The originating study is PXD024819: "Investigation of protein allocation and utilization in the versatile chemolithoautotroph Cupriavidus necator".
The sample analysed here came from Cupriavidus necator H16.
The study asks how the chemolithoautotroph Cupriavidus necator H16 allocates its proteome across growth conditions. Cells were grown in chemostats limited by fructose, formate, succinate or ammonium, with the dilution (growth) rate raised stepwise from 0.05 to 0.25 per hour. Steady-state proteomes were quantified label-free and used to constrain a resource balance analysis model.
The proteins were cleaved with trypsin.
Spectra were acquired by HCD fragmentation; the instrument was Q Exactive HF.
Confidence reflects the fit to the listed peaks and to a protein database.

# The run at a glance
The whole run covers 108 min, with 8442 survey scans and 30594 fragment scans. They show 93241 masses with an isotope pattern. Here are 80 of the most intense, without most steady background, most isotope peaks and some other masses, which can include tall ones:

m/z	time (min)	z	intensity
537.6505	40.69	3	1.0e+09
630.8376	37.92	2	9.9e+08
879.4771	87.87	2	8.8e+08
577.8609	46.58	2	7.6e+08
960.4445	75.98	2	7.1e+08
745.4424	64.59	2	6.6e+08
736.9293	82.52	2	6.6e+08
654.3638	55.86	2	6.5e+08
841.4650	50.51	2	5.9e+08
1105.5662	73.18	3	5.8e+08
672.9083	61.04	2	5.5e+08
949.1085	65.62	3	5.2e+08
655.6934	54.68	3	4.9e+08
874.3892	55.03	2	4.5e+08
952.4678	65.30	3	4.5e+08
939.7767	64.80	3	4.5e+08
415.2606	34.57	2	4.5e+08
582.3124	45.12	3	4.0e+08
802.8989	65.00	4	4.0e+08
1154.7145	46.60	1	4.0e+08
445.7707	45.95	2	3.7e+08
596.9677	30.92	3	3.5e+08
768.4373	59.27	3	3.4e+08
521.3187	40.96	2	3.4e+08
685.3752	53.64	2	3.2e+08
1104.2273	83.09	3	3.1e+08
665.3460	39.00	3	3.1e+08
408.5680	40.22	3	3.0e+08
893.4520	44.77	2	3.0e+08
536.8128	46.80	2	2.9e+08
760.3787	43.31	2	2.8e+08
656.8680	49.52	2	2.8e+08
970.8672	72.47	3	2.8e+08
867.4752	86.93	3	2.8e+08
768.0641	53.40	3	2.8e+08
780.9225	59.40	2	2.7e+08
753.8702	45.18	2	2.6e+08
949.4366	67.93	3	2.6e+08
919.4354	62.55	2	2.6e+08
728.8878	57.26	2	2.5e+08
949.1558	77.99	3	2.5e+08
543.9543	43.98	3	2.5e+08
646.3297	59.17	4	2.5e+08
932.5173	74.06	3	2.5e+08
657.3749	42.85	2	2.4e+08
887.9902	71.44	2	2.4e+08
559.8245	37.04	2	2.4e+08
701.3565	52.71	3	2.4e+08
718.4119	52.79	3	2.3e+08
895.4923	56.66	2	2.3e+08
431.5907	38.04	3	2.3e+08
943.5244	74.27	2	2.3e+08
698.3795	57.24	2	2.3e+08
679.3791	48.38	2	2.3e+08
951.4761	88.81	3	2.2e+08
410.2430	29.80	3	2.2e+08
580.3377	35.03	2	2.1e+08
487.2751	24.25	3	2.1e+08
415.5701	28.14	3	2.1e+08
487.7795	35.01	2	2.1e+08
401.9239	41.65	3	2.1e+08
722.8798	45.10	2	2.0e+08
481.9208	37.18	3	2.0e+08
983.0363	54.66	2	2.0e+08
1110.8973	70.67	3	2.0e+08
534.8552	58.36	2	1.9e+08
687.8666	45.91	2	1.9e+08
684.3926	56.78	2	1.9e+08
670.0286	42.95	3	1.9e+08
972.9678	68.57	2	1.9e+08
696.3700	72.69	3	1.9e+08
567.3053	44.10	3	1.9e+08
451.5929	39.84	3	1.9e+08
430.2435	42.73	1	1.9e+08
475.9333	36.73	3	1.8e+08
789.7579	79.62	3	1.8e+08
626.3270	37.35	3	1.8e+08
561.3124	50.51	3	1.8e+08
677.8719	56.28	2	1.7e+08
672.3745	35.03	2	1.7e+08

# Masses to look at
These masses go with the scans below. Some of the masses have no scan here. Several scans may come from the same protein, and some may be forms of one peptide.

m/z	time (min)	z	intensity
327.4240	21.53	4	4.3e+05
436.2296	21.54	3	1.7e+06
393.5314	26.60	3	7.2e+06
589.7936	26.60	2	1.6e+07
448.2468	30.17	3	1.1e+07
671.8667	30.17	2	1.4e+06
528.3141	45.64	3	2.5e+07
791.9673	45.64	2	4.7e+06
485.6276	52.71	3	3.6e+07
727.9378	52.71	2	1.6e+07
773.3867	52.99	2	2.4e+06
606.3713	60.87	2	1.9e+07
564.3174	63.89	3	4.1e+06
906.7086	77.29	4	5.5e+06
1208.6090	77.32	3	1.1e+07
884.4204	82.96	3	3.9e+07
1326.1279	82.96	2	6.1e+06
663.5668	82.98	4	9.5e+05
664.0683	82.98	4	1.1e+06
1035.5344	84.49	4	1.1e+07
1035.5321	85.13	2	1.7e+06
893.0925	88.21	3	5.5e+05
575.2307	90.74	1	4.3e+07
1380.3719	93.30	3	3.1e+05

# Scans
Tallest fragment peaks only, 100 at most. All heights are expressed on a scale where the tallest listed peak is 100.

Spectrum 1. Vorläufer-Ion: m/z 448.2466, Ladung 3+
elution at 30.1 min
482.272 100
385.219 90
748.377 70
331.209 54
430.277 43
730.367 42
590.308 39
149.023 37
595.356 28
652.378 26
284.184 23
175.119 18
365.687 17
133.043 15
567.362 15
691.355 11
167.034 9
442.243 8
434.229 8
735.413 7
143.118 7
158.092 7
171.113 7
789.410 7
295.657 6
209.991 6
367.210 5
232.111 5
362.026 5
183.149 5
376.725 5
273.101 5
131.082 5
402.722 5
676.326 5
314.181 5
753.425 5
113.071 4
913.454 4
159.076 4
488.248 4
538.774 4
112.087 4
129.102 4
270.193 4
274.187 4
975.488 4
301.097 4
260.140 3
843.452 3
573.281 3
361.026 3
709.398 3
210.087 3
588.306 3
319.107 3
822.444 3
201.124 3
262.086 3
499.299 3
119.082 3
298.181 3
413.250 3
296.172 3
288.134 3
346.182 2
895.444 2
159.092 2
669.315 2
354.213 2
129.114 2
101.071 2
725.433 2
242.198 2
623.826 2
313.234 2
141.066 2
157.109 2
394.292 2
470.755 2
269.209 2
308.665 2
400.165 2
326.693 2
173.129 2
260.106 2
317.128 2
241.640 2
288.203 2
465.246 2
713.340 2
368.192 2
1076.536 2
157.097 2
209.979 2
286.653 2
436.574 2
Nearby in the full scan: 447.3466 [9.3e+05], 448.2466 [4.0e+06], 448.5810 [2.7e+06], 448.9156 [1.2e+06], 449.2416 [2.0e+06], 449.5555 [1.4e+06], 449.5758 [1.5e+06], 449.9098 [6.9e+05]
Peaks accounted for:
y(1)	175.119
y(2)	274.187
y(3)	331.209
y(4)	430.277
y(5)	590.308
y(5)(2+)	295.657
y(6)	691.355
y(6)(2+)	346.182
y(7)	748.377
b(2)	270.193
b(3)	385.219
b(4)	482.272
b(4)(2+)	241.640
b(5)	595.356
b(5)(2+)	298.181
b(6)	652.378
b(6)(2+)	326.693
b(7)	753.425
b(8)	913.454
y(1)-H2O	157.109
y(1)-NH3	158.092
y(3)-NH3	314.181
y(4)-NH3	413.250
y(5)-NH3	573.281
y(7)-H2O	730.367
y(7)-H2O(2+)	365.687
y(8)-H2O	843.452
y(9)-H2O(2+)	470.755
b(3)-H2O	367.210
b(3)-NH3	368.192
b(4)-NH3	465.246
b(7)-H2O	735.413
b(8)-H2O	895.444
a(1)	129.114
a(2)	242.198
a(5)	567.362
a(7)	725.433
parent-H2O(3+)	442.243
int(VG-CO)	129.102
int(GT-CO)	131.082
int(GT-H2O)	141.066
int(VG)	157.097
int(GT)	159.076
int(C[Carbamidomethyl]V-CO)	232.111
int(C[Carbamidomethyl]V)	260.106
int(TC[Carbamidomethyl])	262.086
int(GTC[Carbamidomethyl]-H2O)	301.097
int(C[Carbamidomethyl]VG)	317.128
int(GTC[Carbamidomethyl])	319.107
R-NH3 immonium	112.087
C(cam) immonium	133.043
Peptide: RIDPIGTC[Carbamidomethyl]VGVR
Match probability: 99%
From: Transcription termination/antitermination protein NusA (nusA, Q0K9B8)
Another precursor seems to contribute: VAVTWIDNKGDK, charge 3, m/z 449.24; its peaks: b(2) 171.113, y(6) 676.326, y(7) 789.410, y(8) 975.488, y(9) 1076.536

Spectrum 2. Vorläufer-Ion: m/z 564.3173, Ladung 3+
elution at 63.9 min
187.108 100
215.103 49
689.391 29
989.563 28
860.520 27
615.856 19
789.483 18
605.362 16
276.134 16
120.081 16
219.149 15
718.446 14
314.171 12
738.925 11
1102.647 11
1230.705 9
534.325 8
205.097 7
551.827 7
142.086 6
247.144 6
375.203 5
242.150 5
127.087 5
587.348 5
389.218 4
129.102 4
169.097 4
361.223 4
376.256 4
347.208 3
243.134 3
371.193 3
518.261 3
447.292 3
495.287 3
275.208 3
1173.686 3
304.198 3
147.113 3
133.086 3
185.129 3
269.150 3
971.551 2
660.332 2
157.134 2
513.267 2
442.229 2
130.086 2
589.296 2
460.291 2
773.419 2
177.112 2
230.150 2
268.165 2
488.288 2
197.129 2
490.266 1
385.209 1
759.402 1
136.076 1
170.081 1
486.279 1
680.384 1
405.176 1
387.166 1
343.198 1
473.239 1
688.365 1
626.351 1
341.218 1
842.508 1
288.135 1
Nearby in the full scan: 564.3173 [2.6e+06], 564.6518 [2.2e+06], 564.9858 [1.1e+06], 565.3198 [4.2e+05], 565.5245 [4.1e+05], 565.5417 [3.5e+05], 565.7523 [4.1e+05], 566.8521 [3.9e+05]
Peaks accounted for:
y(1)	147.113
y(2)	275.208
y(3)	376.256
y(4)	447.292
y(5)	534.325
y(6)	605.362
y(7)	718.446
y(8)	789.483
y(9)	860.520
y(10)	989.563
y(10)(2+)	495.287
y(11)	1102.647
y(11)(2+)	551.827
y(12)	1173.686
y(12)(2+)	587.348
y(13)	1230.705
y(13)(2+)	615.856
y(14)(2+)	689.391
y(15)(2+)	738.925
b(2)	215.103
b(3)	314.171
b(5)	518.261
b(6)	589.296
y(1)-H2O	129.102
y(1)-NH3	130.086
y(9)-H2O	842.508
y(10)-H2O	971.551
y(10)-H2O(2+)	486.279
y(14)-H2O(2+)	680.384
a(2)	187.108
a(5)	490.266
int(AL-CO)	157.134
int(AL)	185.129
int(FG)	205.097
int(VF-CO)	219.149
int(TK)	230.150
int(GAL)	242.150
int(LE)	243.134
int(VF)	247.144
int(FGA)	276.134
int(ALAS)	343.198
int(GALE)	371.193
int(VFGA)	375.203
int(ALEA)	385.209
int(FGAL)	389.218
F immonium	120.081
Peptide: DVVFGALEAALASATKK
Match probability: 99%
From: Transcription termination/antitermination protein NusA (nusA, Q0K9B8)

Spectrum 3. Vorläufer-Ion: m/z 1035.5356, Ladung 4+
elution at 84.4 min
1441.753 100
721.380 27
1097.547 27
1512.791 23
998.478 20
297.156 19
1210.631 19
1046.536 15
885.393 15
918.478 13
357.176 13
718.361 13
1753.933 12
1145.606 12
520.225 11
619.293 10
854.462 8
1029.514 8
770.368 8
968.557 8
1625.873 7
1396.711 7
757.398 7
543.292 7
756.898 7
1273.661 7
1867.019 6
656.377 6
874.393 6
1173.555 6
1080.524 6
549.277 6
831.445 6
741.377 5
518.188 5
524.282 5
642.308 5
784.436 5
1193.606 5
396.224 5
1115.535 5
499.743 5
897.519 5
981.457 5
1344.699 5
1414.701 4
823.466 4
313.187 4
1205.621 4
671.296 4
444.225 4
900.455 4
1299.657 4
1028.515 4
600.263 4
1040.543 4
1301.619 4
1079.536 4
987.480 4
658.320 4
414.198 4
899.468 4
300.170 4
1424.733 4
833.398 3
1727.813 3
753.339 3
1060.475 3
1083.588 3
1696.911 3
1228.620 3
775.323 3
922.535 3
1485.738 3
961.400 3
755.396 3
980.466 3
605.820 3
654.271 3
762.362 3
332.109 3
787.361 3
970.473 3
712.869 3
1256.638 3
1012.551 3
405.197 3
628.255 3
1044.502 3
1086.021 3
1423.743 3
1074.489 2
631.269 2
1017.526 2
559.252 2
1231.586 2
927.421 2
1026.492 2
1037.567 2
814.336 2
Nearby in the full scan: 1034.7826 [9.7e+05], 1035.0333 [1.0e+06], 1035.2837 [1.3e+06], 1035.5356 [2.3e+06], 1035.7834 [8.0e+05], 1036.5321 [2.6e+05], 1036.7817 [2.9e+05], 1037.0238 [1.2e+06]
Peaks accounted for:
y(3)	405.197
y(4)	520.225
y(5)	619.293
y(6)	718.361
y(7)	831.445
y(8)	918.478
y(9)	1046.536
y(10)	1145.606
y(11)	1273.661
y(12)	1344.699
y(13)	1441.753
y(13)(2+)	721.380
y(14)	1512.791
y(14)(2+)	756.898
y(15)	1625.873
y(16)	1696.911
y(17)	1753.933
y(18)	1867.019
b(3)	357.176
b(4)	414.198
b(6)	600.263
b(7)	671.296
b(8)	770.368
b(9)	885.393
b(10)	998.478
b(11)	1097.547
b(12)	1210.631
b(13)	1396.711
b(16)	1727.813
y(9)-NH3	1029.514
y(11)-NH3	1256.638
y(13)-H2O	1423.743
y(13)-NH3	1424.733
y(13)-NH3(2+)	712.869
b(7)-NH3	654.271
b(8)-NH3	753.339
b(10)-H2O	980.466
b(10)-NH3	981.457
b(11)-H2O	1079.536
b(11)-NH3	1080.524
b(12)-NH3	1193.606
int(PAQ)	297.156
int(LW)	300.170
int(GALA)	313.187
int(SED)	332.109
int(PAQV)	396.224
int(PAQF)	444.225
int(WSED)	518.188
int(PAQVQ)	524.282
int(PAQFV)	543.292
int(PAQFVI)	656.377
y(14)(2+)+i	757.398
Peptide: NEIGGEAVDIVLWSEDPAQFVIGALAPAQVQSIVVDEEK isolated at M+3
Match probability: 99%
From: Transcription termination/antitermination protein NusA (nusA, Q0K9B8)

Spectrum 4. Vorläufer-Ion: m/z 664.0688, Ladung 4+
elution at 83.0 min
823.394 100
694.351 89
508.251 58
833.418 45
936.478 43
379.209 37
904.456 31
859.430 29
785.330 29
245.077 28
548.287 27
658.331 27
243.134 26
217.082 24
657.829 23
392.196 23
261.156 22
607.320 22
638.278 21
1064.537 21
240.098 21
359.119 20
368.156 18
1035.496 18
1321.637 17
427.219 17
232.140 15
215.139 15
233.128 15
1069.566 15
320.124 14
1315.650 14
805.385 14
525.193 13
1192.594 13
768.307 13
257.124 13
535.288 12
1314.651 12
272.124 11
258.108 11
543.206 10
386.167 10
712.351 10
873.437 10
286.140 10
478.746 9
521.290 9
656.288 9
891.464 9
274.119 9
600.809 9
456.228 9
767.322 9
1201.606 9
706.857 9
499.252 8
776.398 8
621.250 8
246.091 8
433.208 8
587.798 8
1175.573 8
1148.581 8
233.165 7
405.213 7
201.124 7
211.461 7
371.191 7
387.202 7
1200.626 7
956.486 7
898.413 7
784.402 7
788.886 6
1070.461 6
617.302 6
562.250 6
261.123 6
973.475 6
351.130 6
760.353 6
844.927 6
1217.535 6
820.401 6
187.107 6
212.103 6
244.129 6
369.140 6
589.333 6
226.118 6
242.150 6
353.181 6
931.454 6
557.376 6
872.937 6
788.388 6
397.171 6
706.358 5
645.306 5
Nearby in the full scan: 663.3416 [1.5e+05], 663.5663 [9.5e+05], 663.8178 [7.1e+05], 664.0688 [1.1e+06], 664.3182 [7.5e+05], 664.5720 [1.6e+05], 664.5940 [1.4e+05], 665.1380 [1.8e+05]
Peaks accounted for:
y(2)	232.140
y(3)	379.209
y(4)	508.251
y(5)	607.320
y(6)	694.351
y(7)	823.394
y(8)	936.478
y(9)	1064.537
y(10)	1192.594
y(11)	1321.637
b(2)	245.077
b(3)	359.119
b(5)	543.206
b(6)	656.288
b(7)	785.330
b(8)	898.413
b(10)	1070.461
b(11)	1217.535
y(7)-H2O	805.385
y(10)-NH3	1175.573
y(10)-H2O(2+)	587.798
b(5)-H2O	525.193
b(6)-H2O	638.278
b(7)-H2O	767.322
b(7)-NH3	768.307
a(2)	217.082
int(SV)	187.107
int(SI)	201.124
int(NP)	212.103
int(IE-CO)	215.139
int(EQ-H2O)	240.098
int(QI)	242.150
int(IE)	243.134
int(QQ)	257.124
int(EQ)	258.108
int(LGD)	286.140
int(GDF)	320.124
int(IEQ-H2O)	353.181
int(EQQ-H2O)	368.156
int(IEQ)	371.191
int(EQQ)	386.167
int(PSIE)	427.219
int(LGDF)	433.208
int(IEQQ)	499.252
Peptide: DENPSIELGDFIEQQIESVEFGR isolated at M+2
Match probability: 99%
From: Transcription termination/antitermination protein NusA (nusA, Q0K9B8)

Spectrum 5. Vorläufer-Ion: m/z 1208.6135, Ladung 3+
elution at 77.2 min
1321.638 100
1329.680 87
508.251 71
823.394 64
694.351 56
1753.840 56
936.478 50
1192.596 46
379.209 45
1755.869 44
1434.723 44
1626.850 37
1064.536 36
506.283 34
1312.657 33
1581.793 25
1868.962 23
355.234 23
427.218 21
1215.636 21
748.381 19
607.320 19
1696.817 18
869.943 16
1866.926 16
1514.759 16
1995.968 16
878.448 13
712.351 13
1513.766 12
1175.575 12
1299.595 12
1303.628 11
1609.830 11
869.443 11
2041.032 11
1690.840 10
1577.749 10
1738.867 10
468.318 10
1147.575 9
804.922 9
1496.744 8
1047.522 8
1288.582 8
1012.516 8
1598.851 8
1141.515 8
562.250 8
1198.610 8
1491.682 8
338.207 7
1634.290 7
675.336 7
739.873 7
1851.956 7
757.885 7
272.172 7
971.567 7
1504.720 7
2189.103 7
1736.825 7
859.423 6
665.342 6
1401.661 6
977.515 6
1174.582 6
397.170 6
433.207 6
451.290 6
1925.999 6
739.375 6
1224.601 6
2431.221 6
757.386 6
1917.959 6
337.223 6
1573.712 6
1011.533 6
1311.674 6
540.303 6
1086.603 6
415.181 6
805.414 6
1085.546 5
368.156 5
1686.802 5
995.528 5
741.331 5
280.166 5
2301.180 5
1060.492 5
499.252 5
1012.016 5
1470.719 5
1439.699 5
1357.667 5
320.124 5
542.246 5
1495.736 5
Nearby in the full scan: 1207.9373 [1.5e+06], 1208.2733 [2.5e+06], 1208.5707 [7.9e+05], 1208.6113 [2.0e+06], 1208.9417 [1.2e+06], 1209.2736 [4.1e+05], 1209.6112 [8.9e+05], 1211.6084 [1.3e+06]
Peaks accounted for:
y(3)	379.209
y(4)	508.251
y(5)	607.320
y(6)	694.351
y(7)	823.394
y(8)	936.478
y(9)	1064.536
y(10)	1192.596
y(11)	1321.638
y(12)	1434.723
y(13)	1581.793
y(14)	1696.817
y(15)	1753.840
y(16)	1866.926
y(17)	1995.968
y(25)(2+)	1439.699
y(27)(2+)	1577.749
y(28)(2+)	1634.290
y(29)(2+)	1690.840
b(3)	355.234
b(4)	468.318
b(8)	971.567
b(9)	1086.603
b(10)	1215.636
b(11)	1329.680
b(11)(2+)	665.342
b(13)	1513.766
b(13)(2+)	757.386
b(14)	1626.850
b(15)(2+)	878.448
b(16)	1868.962
b(17)	1925.999
b(18)	2041.032
b(20)	2301.180
y(10)-H2O	1174.582
y(10)-NH3	1175.575
y(11)-H2O	1303.628
y(15)-NH3	1736.825
b(3)-H2O	337.223
b(3)-NH3	338.207
b(4)-NH3	451.290
b(10)-NH3	1198.610
b(11)-H2O	1311.674
b(11)-NH3	1312.657
b(13)-NH3	1496.744
b(13)-H2O(2+)	748.381
b(14)-NH3	1609.830
b(14)-H2O(2+)	804.922
b(14)-NH3(2+)	805.414
b(15)-NH3	1738.867
b(15)-H2O(2+)	869.443
b(15)-NH3(2+)	869.943
b(16)-NH3	1851.956
b(18)-H2O(2+)	1012.016
b(19)-H2O(2+)	1085.546
a(14)	1598.851
int(GDF)	320.124
int(ELGD)	415.181
int(PSIE)	427.218
int(LGDF)	433.207
int(IEQQ)	499.252
int(PSIEL)	540.303
b(13)(2+)+i	757.885
b(18)-H2O(2+)+i	1012.516
b(13)+i	1514.759
Peptide: QILLFEARDENPSIELGDFIEQQIESVEFGR isolated at M+2
Match probability: 99%
From: Transcription termination/antitermination protein NusA (nusA, Q0K9B8)

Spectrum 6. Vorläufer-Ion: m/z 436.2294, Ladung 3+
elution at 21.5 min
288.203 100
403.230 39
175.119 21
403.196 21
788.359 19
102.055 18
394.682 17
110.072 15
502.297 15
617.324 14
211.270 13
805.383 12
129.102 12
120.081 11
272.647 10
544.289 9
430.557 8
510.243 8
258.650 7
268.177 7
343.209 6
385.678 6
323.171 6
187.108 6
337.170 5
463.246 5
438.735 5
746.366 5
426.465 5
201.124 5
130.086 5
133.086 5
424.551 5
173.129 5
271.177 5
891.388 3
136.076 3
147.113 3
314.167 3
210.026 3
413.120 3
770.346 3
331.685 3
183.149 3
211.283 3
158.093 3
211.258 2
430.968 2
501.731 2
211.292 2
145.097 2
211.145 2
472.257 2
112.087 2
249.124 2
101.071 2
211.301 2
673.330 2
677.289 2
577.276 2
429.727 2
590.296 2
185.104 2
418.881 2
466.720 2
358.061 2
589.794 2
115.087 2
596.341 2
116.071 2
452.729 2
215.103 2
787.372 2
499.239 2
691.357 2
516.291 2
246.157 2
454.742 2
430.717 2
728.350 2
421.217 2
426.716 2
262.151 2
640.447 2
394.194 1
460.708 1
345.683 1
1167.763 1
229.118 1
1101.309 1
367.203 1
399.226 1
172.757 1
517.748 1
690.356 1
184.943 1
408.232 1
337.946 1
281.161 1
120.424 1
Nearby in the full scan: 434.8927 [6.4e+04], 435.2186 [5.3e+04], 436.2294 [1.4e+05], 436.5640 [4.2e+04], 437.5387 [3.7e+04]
Peaks accounted for:
y(1)	175.119
y(2)	288.203
y(3)	403.230
y(4)	502.297
y(5)	617.324
y(6)	746.366
y(9)(2+)	589.794
b(4)(2+)	281.161
b(5)	690.356
b(5)(2+)	345.683
b(6)	805.383
b(6)(2+)	403.196
b(7)(2+)	452.729
b(8)(2+)	510.243
y(1)-NH3	158.093
y(2)-NH3	271.177
y(6)-H2O	728.350
b(2)-NH3	268.177
b(4)-NH3	544.289
b(4)-NH3(2+)	272.647
b(5)-NH3	673.330
b(5)-NH3(2+)	337.170
b(6)-H2O	787.372
b(6)-NH3	788.359
b(6)-H2O(2+)	394.194
b(6)-NH3(2+)	394.682
b(8)-NH3(2+)	501.731
parent-NH3(3+)	430.557
int(DV-CO)	187.108
int(DI-CO)	201.124
int(DV)	215.103
int(DI)	229.118
E immonium	102.055
R-NH3 immonium	112.087
F immonium	120.081
y(9)(2+)+i	590.296
Peptide: KRFEEDVDIR
Match probability: 99%
From: Transcription termination/antitermination protein NusA (nusA, Q0K9B8)

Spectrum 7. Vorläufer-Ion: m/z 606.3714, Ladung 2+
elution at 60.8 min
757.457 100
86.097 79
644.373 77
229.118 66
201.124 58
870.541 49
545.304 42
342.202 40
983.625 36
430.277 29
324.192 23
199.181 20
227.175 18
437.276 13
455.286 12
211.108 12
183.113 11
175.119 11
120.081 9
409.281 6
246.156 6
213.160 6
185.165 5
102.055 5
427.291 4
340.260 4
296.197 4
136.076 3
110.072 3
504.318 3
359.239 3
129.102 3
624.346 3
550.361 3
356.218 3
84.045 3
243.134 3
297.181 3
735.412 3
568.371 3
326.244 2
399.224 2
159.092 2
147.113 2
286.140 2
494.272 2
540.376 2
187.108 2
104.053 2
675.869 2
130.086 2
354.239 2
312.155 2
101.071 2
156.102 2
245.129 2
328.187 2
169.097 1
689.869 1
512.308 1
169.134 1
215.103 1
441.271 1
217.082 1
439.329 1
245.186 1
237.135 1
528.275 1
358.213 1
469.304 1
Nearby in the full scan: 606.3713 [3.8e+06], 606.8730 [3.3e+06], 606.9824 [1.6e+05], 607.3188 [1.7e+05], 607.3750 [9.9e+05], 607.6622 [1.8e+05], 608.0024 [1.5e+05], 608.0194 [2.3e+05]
Peaks accounted for:
y(1)	175.119
y(2)	246.156
y(3)	359.239
y(4)	430.277
y(5)	545.304
y(6)	644.373
y(7)	757.457
y(8)	870.541
y(9)	983.625
b(2)	229.118
b(3)	342.202
b(4)	455.286
b(5)	568.371
y(5)-NH3	528.275
b(2)-H2O	211.108
b(3)-H2O	324.192
b(4)-H2O	437.276
b(5)-H2O	550.361
a(1)	102.055
a(2)	201.124
a(4)	427.291
a(5)	540.376
int(VL-CO)	185.165
int(VD-CO)	187.108
int(LL-CO)	199.181
int(VL)	213.160
int(VD)	215.103
int(LL)	227.175
int(VDA)	286.140
int(VLL)	326.244
int(LVD)	328.187
int(LLL)	340.260
int(LVDA)	399.224
int(VLLL)	439.329
int(LLVD)	441.271
E-H2O immonium	84.045
L/I immonium	86.097
Peptide: EVLLLVDALAR
Match probability: 99%
From: Transcription termination/antitermination protein NusA (nusA, Q0K9B8)

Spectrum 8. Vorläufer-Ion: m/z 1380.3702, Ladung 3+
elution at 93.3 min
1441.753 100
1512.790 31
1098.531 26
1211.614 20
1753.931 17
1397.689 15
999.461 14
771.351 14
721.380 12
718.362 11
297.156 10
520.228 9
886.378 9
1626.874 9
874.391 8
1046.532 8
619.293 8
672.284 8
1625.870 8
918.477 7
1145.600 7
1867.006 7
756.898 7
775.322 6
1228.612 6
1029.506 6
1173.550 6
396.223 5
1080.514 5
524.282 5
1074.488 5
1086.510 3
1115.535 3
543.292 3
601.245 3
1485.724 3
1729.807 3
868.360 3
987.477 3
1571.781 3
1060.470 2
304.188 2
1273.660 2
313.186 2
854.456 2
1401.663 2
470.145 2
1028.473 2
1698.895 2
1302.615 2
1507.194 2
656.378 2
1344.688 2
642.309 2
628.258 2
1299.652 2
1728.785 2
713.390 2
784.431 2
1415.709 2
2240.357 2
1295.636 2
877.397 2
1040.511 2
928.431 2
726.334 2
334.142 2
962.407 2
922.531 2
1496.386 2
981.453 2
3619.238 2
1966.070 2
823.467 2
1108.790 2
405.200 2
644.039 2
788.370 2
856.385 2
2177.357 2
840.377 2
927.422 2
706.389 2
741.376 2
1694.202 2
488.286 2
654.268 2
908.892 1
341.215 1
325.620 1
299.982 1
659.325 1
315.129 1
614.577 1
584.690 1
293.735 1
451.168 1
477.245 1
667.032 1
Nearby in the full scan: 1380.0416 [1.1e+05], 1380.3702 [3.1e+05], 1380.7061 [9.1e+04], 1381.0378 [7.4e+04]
Peaks accounted for:
y(3)	405.200
y(4)	520.228
y(5)	619.293
y(6)	718.362
y(8)	918.477
y(9)	1046.532
y(10)	1145.600
y(11)	1273.660
y(12)	1344.688
y(13)	1441.753
y(13)(2+)	721.380
y(14)	1512.790
y(14)(2+)	756.898
y(15)	1625.870
y(17)	1753.931
y(18)	1867.006
y(19)	1966.070
b(6)	601.245
b(7)	672.284
b(8)	771.351
b(9)	886.378
b(10)	999.461
b(11)	1098.531
b(12)	1211.614
b(13)	1397.689
b(16)	1728.785
y(9)-NH3	1029.506
b(7)-H2O	654.268
b(9)-H2O	868.360
b(10)-H2O	981.453
b(11)-H2O	1080.514
int(PAQ)	297.156
int(GALA)	313.186
int(GGEA)	315.129
int(VIGA)	341.215
int(PAQV)	396.223
int(QFVI)	488.286
int(PAQVQ)	524.282
int(PAQFV)	543.292
int(PAQFVI)	656.378
y(15)+i	1626.874
Peptide: N[Deamidated]EIGGEAVDIVLWSEDPAQFVIGALAPAQVQSIVVDEEK isolated at M+2
Match probability: 90%
From: Transcription termination/antitermination protein NusA (nusA, Q0K9B8)

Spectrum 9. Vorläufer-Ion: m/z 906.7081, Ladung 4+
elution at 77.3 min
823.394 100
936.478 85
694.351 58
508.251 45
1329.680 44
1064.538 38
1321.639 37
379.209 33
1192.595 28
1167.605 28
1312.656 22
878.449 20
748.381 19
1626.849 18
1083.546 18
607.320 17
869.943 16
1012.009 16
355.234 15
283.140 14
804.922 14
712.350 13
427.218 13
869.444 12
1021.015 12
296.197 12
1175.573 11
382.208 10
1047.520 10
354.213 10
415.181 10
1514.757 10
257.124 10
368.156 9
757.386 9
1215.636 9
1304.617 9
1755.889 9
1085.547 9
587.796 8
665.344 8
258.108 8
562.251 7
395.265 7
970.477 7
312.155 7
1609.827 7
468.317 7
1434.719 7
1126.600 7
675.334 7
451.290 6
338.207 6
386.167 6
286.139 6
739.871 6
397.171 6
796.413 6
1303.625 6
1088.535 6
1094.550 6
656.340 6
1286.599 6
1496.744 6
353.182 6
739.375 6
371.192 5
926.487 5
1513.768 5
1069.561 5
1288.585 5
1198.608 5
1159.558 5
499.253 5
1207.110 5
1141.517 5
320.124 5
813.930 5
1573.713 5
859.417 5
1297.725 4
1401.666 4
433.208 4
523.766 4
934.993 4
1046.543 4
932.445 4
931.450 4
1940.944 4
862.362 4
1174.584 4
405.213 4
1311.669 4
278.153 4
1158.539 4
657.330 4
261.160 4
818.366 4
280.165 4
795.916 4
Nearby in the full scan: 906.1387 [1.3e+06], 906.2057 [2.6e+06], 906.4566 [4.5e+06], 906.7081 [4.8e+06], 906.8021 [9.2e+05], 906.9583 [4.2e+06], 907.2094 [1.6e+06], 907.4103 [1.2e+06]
Peaks accounted for:
y(3)	379.209
y(4)	508.251
y(5)	607.320
y(6)	694.351
y(7)	823.394
y(8)	936.478
y(9)	1064.538
y(10)	1192.595
y(11)	1321.639
y(12)	1434.719
b(3)	355.234
b(4)	468.317
b(10)	1215.636
b(11)	1329.680
b(11)(2+)	665.344
b(13)	1513.768
b(13)(2+)	757.386
b(14)	1626.849
b(14)(2+)	813.930
b(15)	1755.889
b(15)(2+)	878.449
b(16)(2+)	934.993
b(18)(2+)	1021.015
b(19)(2+)	1094.550
y(9)-NH3	1047.520
y(9)-H2O(2+)	523.766
y(10)-H2O	1174.584
y(10)-NH3	1175.573
y(10)-H2O(2+)	587.796
y(11)-H2O	1303.625
y(11)-NH3	1304.617
b(3)-NH3	338.207
b(4)-NH3	451.290
b(9)-NH3	1069.561
b(10)-NH3	1198.608
b(11)-H2O	1311.669
b(11)-NH3	1312.656
b(11)-H2O(2+)	656.340
b(13)-NH3	1496.744
b(13)-H2O(2+)	748.381
b(14)-NH3	1609.827
b(14)-H2O(2+)	804.922
b(15)-H2O(2+)	869.444
b(15)-NH3(2+)	869.943
b(16)-NH3(2+)	926.487
b(18)-H2O(2+)	1012.009
b(19)-H2O(2+)	1085.547
b(21)-NH3(2+)	1207.110
int(QQ)	257.124
int(EQ)	258.108
int(LF)	261.160
int(LGD)	286.139
int(GDF)	320.124
int(IEQ-H2O)	353.182
int(EQQ-H2O)	368.156
int(IEQ)	371.192
int(EQQ)	386.167
int(ELGD)	415.181
int(PSIE)	427.218
int(LGDF)	433.208
int(IEQQ)	499.253
Peptide: QILLFEARDENPSIELGDFIEQQIESVEFGR isolated at M+2
Match probability: 99%
From: Transcription termination/antitermination protein NusA (nusA, Q0K9B8)

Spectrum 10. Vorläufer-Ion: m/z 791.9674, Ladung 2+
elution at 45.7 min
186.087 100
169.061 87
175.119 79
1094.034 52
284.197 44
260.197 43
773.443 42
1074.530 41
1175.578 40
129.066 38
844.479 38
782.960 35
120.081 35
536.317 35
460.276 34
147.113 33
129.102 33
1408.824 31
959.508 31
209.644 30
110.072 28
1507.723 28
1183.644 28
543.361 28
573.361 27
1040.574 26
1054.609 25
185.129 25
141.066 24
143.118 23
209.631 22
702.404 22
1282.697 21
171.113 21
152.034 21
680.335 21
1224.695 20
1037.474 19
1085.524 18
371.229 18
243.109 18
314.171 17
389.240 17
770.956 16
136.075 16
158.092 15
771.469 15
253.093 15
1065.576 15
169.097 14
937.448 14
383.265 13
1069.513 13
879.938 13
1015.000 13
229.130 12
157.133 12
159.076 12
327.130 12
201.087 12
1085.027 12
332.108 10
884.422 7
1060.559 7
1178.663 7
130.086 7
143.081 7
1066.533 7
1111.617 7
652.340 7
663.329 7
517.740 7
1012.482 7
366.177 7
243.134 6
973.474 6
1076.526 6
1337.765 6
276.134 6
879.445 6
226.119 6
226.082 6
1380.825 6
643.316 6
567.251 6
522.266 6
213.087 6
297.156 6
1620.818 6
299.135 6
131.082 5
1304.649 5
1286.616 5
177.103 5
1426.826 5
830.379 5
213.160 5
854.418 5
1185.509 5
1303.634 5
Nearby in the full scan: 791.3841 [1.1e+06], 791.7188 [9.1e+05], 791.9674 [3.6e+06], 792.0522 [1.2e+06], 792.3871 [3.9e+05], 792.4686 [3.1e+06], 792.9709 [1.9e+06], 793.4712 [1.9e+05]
Peaks accounted for:
y(1)	175.119
y(5)	543.361
y(7)	771.469
y(10)(2+)	536.317
b(2)	171.113
b(3)	284.197
b(4)	383.265
b(10)	1040.574
b(11)	1111.617
b(12)	1224.695
b(14)	1408.824
y(1)-NH3	158.092
y(2)-NH3	229.130
y(10)-NH3	1054.609
y(11)-NH3	1183.644
a(2)	143.118
a(14)	1380.825
parent-H2O(2+)	782.960
int(EAL)	314.171
Peptide: GLIVESGRVEALLAR
Match probability: 99%
From: Transcription termination/antitermination protein NusA (nusA, Q0K9B8)

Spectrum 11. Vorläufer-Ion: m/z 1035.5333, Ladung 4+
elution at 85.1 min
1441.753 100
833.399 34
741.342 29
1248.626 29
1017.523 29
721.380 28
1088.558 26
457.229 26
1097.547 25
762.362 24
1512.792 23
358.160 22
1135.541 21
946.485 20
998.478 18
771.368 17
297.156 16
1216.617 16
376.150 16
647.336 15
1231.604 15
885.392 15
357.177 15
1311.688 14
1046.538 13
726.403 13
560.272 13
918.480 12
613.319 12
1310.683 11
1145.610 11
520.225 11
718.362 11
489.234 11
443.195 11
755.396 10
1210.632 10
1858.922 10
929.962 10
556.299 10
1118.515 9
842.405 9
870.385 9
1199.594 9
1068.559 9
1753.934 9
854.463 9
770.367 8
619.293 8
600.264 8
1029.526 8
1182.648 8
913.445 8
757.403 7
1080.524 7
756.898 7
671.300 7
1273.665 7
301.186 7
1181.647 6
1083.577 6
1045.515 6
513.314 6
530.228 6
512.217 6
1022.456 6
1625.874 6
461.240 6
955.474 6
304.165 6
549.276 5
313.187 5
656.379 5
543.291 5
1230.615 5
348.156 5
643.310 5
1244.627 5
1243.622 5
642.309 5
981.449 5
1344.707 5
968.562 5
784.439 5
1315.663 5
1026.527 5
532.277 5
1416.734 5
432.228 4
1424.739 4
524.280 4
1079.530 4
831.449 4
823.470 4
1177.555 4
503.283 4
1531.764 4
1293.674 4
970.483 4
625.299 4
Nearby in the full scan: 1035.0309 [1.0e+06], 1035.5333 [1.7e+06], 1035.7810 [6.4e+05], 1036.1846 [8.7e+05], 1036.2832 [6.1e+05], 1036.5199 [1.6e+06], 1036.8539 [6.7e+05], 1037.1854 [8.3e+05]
Peaks accounted for:
y(4)	520.225
y(5)	619.293
y(6)	718.362
y(7)	831.449
y(8)	918.480
y(9)	1046.538
y(10)	1145.610
y(11)	1273.665
y(12)	1344.707
y(13)	1441.753
y(13)(2+)	721.380
y(14)	1512.792
y(14)(2+)	756.898
y(15)	1625.874
y(17)	1753.934
b(3)	357.177
b(6)	600.264
b(7)	671.300
b(8)	770.367
b(9)	885.392
b(10)	998.478
b(11)	1097.547
b(12)	1210.632
y(13)-NH3	1424.739
b(10)-NH3	981.449
b(11)-H2O	1079.530
b(11)-NH3	1080.524
a(10)	970.483
int(PAQ)	297.156
int(GALA)	313.187
int(PAQVQ)	524.280
int(PAQFV)	543.291
int(PAQFVI)	656.379
y(14)(2+)+i	757.403
b(8)+i	771.368
Peptide: NEIGGEAVDIVLWSEDPAQFVIGALAPAQVQSIVVDEEK isolated at M+3
Match probability: 98%
From: Transcription termination/antitermination protein NusA (nusA, Q0K9B8)

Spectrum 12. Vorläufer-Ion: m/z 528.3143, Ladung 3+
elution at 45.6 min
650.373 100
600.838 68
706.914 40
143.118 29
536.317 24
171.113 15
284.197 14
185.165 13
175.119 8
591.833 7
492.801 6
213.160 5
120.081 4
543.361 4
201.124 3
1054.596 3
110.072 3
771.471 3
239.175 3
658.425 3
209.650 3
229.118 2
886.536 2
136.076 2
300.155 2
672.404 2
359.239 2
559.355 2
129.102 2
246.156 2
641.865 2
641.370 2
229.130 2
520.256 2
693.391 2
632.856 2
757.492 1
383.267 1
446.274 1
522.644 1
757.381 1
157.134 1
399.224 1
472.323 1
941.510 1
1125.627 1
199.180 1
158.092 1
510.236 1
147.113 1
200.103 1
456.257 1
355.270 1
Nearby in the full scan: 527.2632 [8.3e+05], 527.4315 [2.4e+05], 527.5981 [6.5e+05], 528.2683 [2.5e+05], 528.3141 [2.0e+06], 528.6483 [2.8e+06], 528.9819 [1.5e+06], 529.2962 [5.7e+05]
The same neutral mass as scan 10, in a different charge state and at about the same time. Recurring here: that scan's b(2), b(3), b(4), y(1), y(5), y(7) and y(10)(2+).
Peaks accounted for:
y(1)	175.119
y(2)	246.156
y(3)	359.239
y(4)	472.323
y(5)	543.361
y(6)	672.404
y(7)	771.471
y(9)(2+)	492.801
y(10)(2+)	536.317
y(11)(2+)	600.838
y(12)(2+)	650.373
y(13)(2+)	706.914
b(2)	171.113
b(3)	284.197
b(4)	383.267
y(1)-NH3	158.092
y(2)-NH3	229.130
y(10)-NH3	1054.596
y(11)-H2O(2+)	591.833
y(12)-H2O(2+)	641.370
y(12)-NH3(2+)	641.865
a(2)	143.118
a(4)	355.270
parent-NH3(3+)	522.644
int(IV-CO)	185.165
int(VE-CO)	201.124
int(IV)	213.160
int(VE)	229.118
int(VEA)	300.155
int(RVEA)	456.257
Peptide: GLIVESGRVEALLAR
Match probability: 99%
From: Transcription termination/antitermination protein NusA (nusA, Q0K9B8)

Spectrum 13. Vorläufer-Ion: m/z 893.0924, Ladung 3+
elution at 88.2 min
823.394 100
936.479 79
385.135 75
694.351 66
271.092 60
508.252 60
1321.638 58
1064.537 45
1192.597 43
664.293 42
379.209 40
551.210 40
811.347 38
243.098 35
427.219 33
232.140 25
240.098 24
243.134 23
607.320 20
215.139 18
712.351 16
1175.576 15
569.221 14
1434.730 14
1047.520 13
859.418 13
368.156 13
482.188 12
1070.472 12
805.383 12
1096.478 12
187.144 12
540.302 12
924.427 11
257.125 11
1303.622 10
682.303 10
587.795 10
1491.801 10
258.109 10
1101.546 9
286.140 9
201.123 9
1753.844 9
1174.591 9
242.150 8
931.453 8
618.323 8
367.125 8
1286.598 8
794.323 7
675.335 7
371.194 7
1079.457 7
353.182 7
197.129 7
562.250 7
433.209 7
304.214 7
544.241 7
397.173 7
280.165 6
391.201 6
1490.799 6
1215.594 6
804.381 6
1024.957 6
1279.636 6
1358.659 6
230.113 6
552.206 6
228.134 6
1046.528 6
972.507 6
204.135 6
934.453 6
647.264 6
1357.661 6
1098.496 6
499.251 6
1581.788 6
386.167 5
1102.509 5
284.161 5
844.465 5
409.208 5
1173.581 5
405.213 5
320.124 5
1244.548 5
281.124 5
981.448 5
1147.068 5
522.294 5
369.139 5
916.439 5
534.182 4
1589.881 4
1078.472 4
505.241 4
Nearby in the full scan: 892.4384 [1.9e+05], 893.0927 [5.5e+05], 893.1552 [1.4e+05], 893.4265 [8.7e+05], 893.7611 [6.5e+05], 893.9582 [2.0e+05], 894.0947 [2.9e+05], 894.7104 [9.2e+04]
Peaks accounted for:
y(2)	232.140
y(3)	379.209
y(4)	508.252
y(5)	607.320
y(6)	694.351
y(7)	823.394
y(8)	936.479
y(9)	1064.537
y(10)	1192.597
y(11)	1321.638
y(12)	1434.730
y(13)	1581.788
y(15)	1753.844
y(20)(2+)	1147.068
b(2)	271.092
b(3)	385.135
b(4)	482.188
b(5)	569.221
b(6)	682.303
b(7)	811.347
b(8)	924.427
b(9)	981.448
b(10)	1096.478
y(7)-H2O	805.383
y(9)-H2O	1046.528
y(10)-H2O	1174.591
y(10)-NH3	1175.576
y(10)-H2O(2+)	587.795
y(11)-H2O	1303.622
b(3)-H2O	367.125
b(5)-H2O	551.210
b(6)-H2O	664.293
b(7)-NH3	794.323
b(10)-H2O	1078.472
b(10)-NH3	1079.457
a(2)	243.098
int(SI)	201.123
int(IE-CO)	215.139
int(EQ-CO)	230.113
int(EQ-H2O)	240.098
int(QI)	242.150
int(IE)	243.134
int(QQ)	257.125
int(EQ)	258.109
int(LGD)	286.140
int(GDF)	320.124
int(IEQ-H2O)	353.182
int(EQQ-H2O)	368.156
int(IEQ)	371.194
int(EQQ)	386.167
int(PSIE)	427.219
int(LGDF)	433.209
int(IEQQ)	499.251
int(PSIEL)	540.302
Peptide: [Delta:H(2)C(2)]-DENPSIELGDFIEQQIESVEFGR
Match probability: 85%
From: Transcription termination/antitermination protein NusA (nusA, Q0K9B8)

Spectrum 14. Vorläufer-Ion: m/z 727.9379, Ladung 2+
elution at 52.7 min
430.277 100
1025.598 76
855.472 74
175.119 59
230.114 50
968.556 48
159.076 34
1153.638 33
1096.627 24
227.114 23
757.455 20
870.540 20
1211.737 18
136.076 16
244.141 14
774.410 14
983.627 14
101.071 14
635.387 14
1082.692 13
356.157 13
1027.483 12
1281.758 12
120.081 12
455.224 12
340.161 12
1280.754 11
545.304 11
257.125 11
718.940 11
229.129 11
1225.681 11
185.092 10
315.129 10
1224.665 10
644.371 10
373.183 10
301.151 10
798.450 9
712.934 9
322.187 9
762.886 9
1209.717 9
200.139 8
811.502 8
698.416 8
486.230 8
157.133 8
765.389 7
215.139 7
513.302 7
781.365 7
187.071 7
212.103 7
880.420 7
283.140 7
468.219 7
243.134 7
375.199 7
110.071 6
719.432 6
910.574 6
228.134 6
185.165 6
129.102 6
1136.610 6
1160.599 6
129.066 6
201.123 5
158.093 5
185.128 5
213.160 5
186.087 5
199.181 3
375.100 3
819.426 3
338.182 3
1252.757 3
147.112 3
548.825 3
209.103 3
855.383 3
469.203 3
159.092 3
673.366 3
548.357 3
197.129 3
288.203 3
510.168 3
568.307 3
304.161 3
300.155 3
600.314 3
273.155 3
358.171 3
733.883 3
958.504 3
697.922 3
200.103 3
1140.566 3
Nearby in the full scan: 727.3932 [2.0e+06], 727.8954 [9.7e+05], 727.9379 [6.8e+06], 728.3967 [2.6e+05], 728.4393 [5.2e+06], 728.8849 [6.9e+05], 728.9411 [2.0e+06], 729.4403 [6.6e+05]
Against scan 7, the neutral mass is about 243.13 Da heavier. Recurring here: that scan's y(1), y(4), y(5), y(6), y(7), y(8) and y(9). Shifted by that mass: that scan's b(4) to 698.416 (b(6) here), b(5) to 811.502 (b(7) here).
Peaks accounted for:
y(1)	175.119
y(4)	430.277
y(5)	545.304
y(6)	644.371
y(7)	757.455
y(8)	870.540
y(9)	983.627
y(10)	1082.692
y(11)	1211.737
b(2)	244.141
b(3)	373.183
b(6)	698.416
b(7)	811.502
b(8)	910.574
b(9)	1025.598
b(9)(2+)	513.302
b(10)	1096.627
b(10)(2+)	548.825
b(11)	1209.717
b(12)	1280.754
y(1)-NH3	158.093
y(2)-NH3	229.129
b(2)-NH3	227.114
b(3)-NH3	356.157
b(4)-NH3	455.224
b(5)-NH3	568.307
a(12)	1252.757
int(AL-CO)	157.133
int(DA-CO)	159.076
int(AL)	185.128
int(VL-CO)	185.165
int(DA)	187.071
int(VL)	213.160
int(DAL)	300.155
b(12)+i	1281.758
Peptide: SREVLLLVDALAR
Match probability: 99%
From: Transcription termination/antitermination protein NusA (nusA, Q0K9B8)

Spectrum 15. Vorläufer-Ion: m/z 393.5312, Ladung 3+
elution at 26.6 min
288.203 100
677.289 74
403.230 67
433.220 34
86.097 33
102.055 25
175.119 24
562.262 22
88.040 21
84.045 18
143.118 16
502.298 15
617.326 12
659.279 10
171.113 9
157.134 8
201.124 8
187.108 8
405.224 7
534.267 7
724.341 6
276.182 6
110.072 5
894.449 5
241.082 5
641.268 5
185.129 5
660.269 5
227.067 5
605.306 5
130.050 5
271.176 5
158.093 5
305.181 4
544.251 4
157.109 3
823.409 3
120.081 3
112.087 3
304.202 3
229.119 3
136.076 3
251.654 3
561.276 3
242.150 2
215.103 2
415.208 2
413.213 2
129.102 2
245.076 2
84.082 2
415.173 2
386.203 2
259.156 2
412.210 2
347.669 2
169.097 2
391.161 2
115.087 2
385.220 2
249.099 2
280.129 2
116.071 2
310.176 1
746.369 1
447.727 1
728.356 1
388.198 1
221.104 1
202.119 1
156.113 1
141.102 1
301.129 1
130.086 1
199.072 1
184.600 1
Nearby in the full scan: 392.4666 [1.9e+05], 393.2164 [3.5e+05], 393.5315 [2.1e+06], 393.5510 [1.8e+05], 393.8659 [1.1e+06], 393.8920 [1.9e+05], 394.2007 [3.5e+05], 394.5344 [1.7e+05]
Relative to scan 6, the neutral mass is about 128.09 Da lighter. Recurring here: that scan's y(1), y(2), y(3), y(4), y(5) and y(6). Shifted by that mass: scan 6's b(5) to 562.262 (b(4) here), b(6) to 677.289 (b(5) here).
Peaks accounted for:
y(1)	175.119
y(2)	288.203
y(3)	403.230
y(3)(2+)	202.119
y(4)	502.298
y(4)(2+)	251.654
y(5)	617.326
y(6)	746.369
b(3)	433.220
b(4)	562.262
b(5)	677.289
y(1)-H2O	157.109
y(1)-NH3	158.093
y(2)-NH3	271.176
y(3)-H2O	385.220
y(3)-NH3	386.203
y(6)-H2O	728.356
b(3)-H2O	415.208
b(4)-H2O	544.251
b(5)-H2O	659.279
b(5)-NH3	660.269
a(2)	276.182
a(3)	405.224
a(4)	534.267
int(DV-CO)	187.108
int(DI-CO)	201.124
int(DV)	215.103
int(ED-H2O)	227.067
int(DI)	229.119
int(ED)	245.076
E-H2O immonium	84.045
L/I immonium	86.097
D immonium	88.040
E immonium	102.055
R-NH3 immonium	112.087
F immonium	120.081
Peptide: RFEEDVDIR
Match probability: 99%
From: Transcription termination/antitermination protein NusA (nusA, Q0K9B8)

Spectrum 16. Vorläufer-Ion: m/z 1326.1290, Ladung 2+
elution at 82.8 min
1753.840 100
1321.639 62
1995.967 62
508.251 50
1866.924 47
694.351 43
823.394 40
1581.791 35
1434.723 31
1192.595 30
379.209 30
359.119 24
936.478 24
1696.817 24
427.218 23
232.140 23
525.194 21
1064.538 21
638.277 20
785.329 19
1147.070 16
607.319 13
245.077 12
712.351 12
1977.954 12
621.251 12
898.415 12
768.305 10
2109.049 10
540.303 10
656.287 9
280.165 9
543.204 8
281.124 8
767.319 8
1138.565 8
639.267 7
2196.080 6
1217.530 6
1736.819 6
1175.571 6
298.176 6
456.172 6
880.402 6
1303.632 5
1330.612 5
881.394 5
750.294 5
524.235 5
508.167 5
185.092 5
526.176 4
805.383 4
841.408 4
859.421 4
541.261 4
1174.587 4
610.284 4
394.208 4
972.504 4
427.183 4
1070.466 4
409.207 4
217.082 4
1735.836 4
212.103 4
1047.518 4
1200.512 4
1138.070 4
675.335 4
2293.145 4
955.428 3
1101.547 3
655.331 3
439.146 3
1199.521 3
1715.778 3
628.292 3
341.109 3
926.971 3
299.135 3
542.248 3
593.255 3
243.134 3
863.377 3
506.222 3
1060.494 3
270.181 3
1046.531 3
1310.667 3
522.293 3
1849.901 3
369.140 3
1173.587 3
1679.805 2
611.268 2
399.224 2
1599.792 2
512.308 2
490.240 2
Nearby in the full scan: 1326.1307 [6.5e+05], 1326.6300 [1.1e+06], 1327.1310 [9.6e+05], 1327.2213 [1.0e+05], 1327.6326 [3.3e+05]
Compared with scan 13, this peptide measures about 26.01 Da lighter. Recurring here: that scan's y(8), y(9), y(10), y(11), y(12), y(13), y(15) and y(20)(2+). Moved by the same mass: that scan's b(2) to 245.077, b(3) to 359.119, b(4) to 456.172, b(5) to 543.204, b(6) to 656.287.
Peaks accounted for:
y(2)	232.140
y(3)	379.209
y(4)	508.251
y(5)	607.319
y(6)	694.351
y(7)	823.394
y(8)	936.478
y(9)	1064.538
y(10)	1192.595
y(11)	1321.639
y(12)	1434.723
y(13)	1581.791
y(14)	1696.817
y(15)	1753.840
y(16)	1866.924
y(17)	1995.967
y(18)	2109.049
y(19)	2196.080
y(20)	2293.145
y(20)(2+)	1147.070
b(2)	245.077
b(3)	359.119
b(4)	456.172
b(5)	543.204
b(6)	656.287
b(7)	785.329
b(8)	898.415
b(9)	955.428
b(10)	1070.466
b(11)	1217.530
b(12)	1330.612
b(15)	1715.778
y(4)-H2O	490.240
y(7)-H2O	805.383
y(9)-H2O	1046.531
y(9)-NH3	1047.518
y(10)-H2O	1174.587
y(10)-NH3	1175.571
y(11)-H2O	1303.632
y(14)-NH3	1679.805
y(15)-H2O	1735.836
y(15)-NH3	1736.819
y(16)-NH3	1849.901
y(17)-H2O	1977.954
y(20)-H2O(2+)	1138.070
y(20)-NH3(2+)	1138.565
b(3)-H2O	341.109
b(4)-NH3	439.146
b(5)-H2O	525.194
b(5)-NH3	526.176
b(6)-H2O	638.277
b(6)-NH3	639.267
b(7)-H2O	767.319
b(7)-NH3	768.305
b(8)-H2O	880.402
b(8)-NH3	881.394
b(11)-H2O	1199.521
b(11)-NH3	1200.512
a(2)	217.082
a(6)	628.292
int(PS)	185.092
int(NP)	212.103
int(IE)	243.134
int(PSI-H2O)	280.165
int(NPS-H2O)	281.124
int(PSI)	298.176
int(NPS)	299.135
int(PSIE)	427.218
int(PSIEL)	540.303
Peptide: DENPSIELGDFIEQQIESVEFGR
Match probability: 99%
From: Transcription termination/antitermination protein NusA (nusA, Q0K9B8)

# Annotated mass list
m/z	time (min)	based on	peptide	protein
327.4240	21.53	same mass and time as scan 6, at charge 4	KRFEEDVDIR	nusA
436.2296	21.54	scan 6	KRFEEDVDIR	nusA
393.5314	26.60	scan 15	RFEEDVDIR	nusA
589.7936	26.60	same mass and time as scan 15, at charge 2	RFEEDVDIR	nusA
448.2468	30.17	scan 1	RIDPIGTC[Carbamidomethyl]VGVR	nusA
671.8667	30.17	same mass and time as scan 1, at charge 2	RIDPIGTC[Carbamidomethyl]VGVR	nusA
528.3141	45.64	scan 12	GLIVESGRVEALLAR	nusA
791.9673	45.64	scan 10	GLIVESGRVEALLAR	nusA
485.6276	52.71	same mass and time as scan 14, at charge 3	SREVLLLVDALAR	nusA
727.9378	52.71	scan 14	SREVLLLVDALAR	nusA
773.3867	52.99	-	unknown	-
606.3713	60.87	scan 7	EVLLLVDALAR	nusA
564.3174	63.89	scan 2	DVVFGALEAALASATKK	nusA
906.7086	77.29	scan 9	QILLFEARDENPSIELGDFIEQQIESVEFGR isolated at M+2	nusA
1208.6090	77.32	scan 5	QILLFEARDENPSIELGDFIEQQIESVEFGR isolated at M+2	nusA
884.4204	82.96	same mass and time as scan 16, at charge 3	DENPSIELGDFIEQQIESVEFGR	nusA
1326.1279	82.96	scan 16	DENPSIELGDFIEQQIESVEFGR	nusA
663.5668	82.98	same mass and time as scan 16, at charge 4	DENPSIELGDFIEQQIESVEFGR	nusA
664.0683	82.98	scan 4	DENPSIELGDFIEQQIESVEFGR isolated at M+2	nusA
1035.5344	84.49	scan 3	NEIGGEAVDIVLWSEDPAQFVIGALAPAQVQSIVVDEEK isolated at M+3	nusA
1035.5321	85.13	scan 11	NEIGGEAVDIVLWSEDPAQFVIGALAPAQVQSIVVDEEK isolated at M+3	nusA
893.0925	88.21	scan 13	[Delta:H(2)C(2)]-DENPSIELGDFIEQQIESVEFGR	nusA
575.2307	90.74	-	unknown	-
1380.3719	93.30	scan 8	N[Deamidated]EIGGEAVDIVLWSEDPAQFVIGALAPAQVQSIVVDEEK isolated at M+2	nusA

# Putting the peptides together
- Scans 1, 2, 3, 4, 5, 6, 7, 8, 9, 10, 11, 12, 13, 14, 15 and 16: 10 peptides of Transcription termination/antitermination protein NusA (nusA, Q0K9B8). These scans cover residues 2-14, 21-46, 77-107, 152-166, 246-257 and 266-304 of its 491 residues.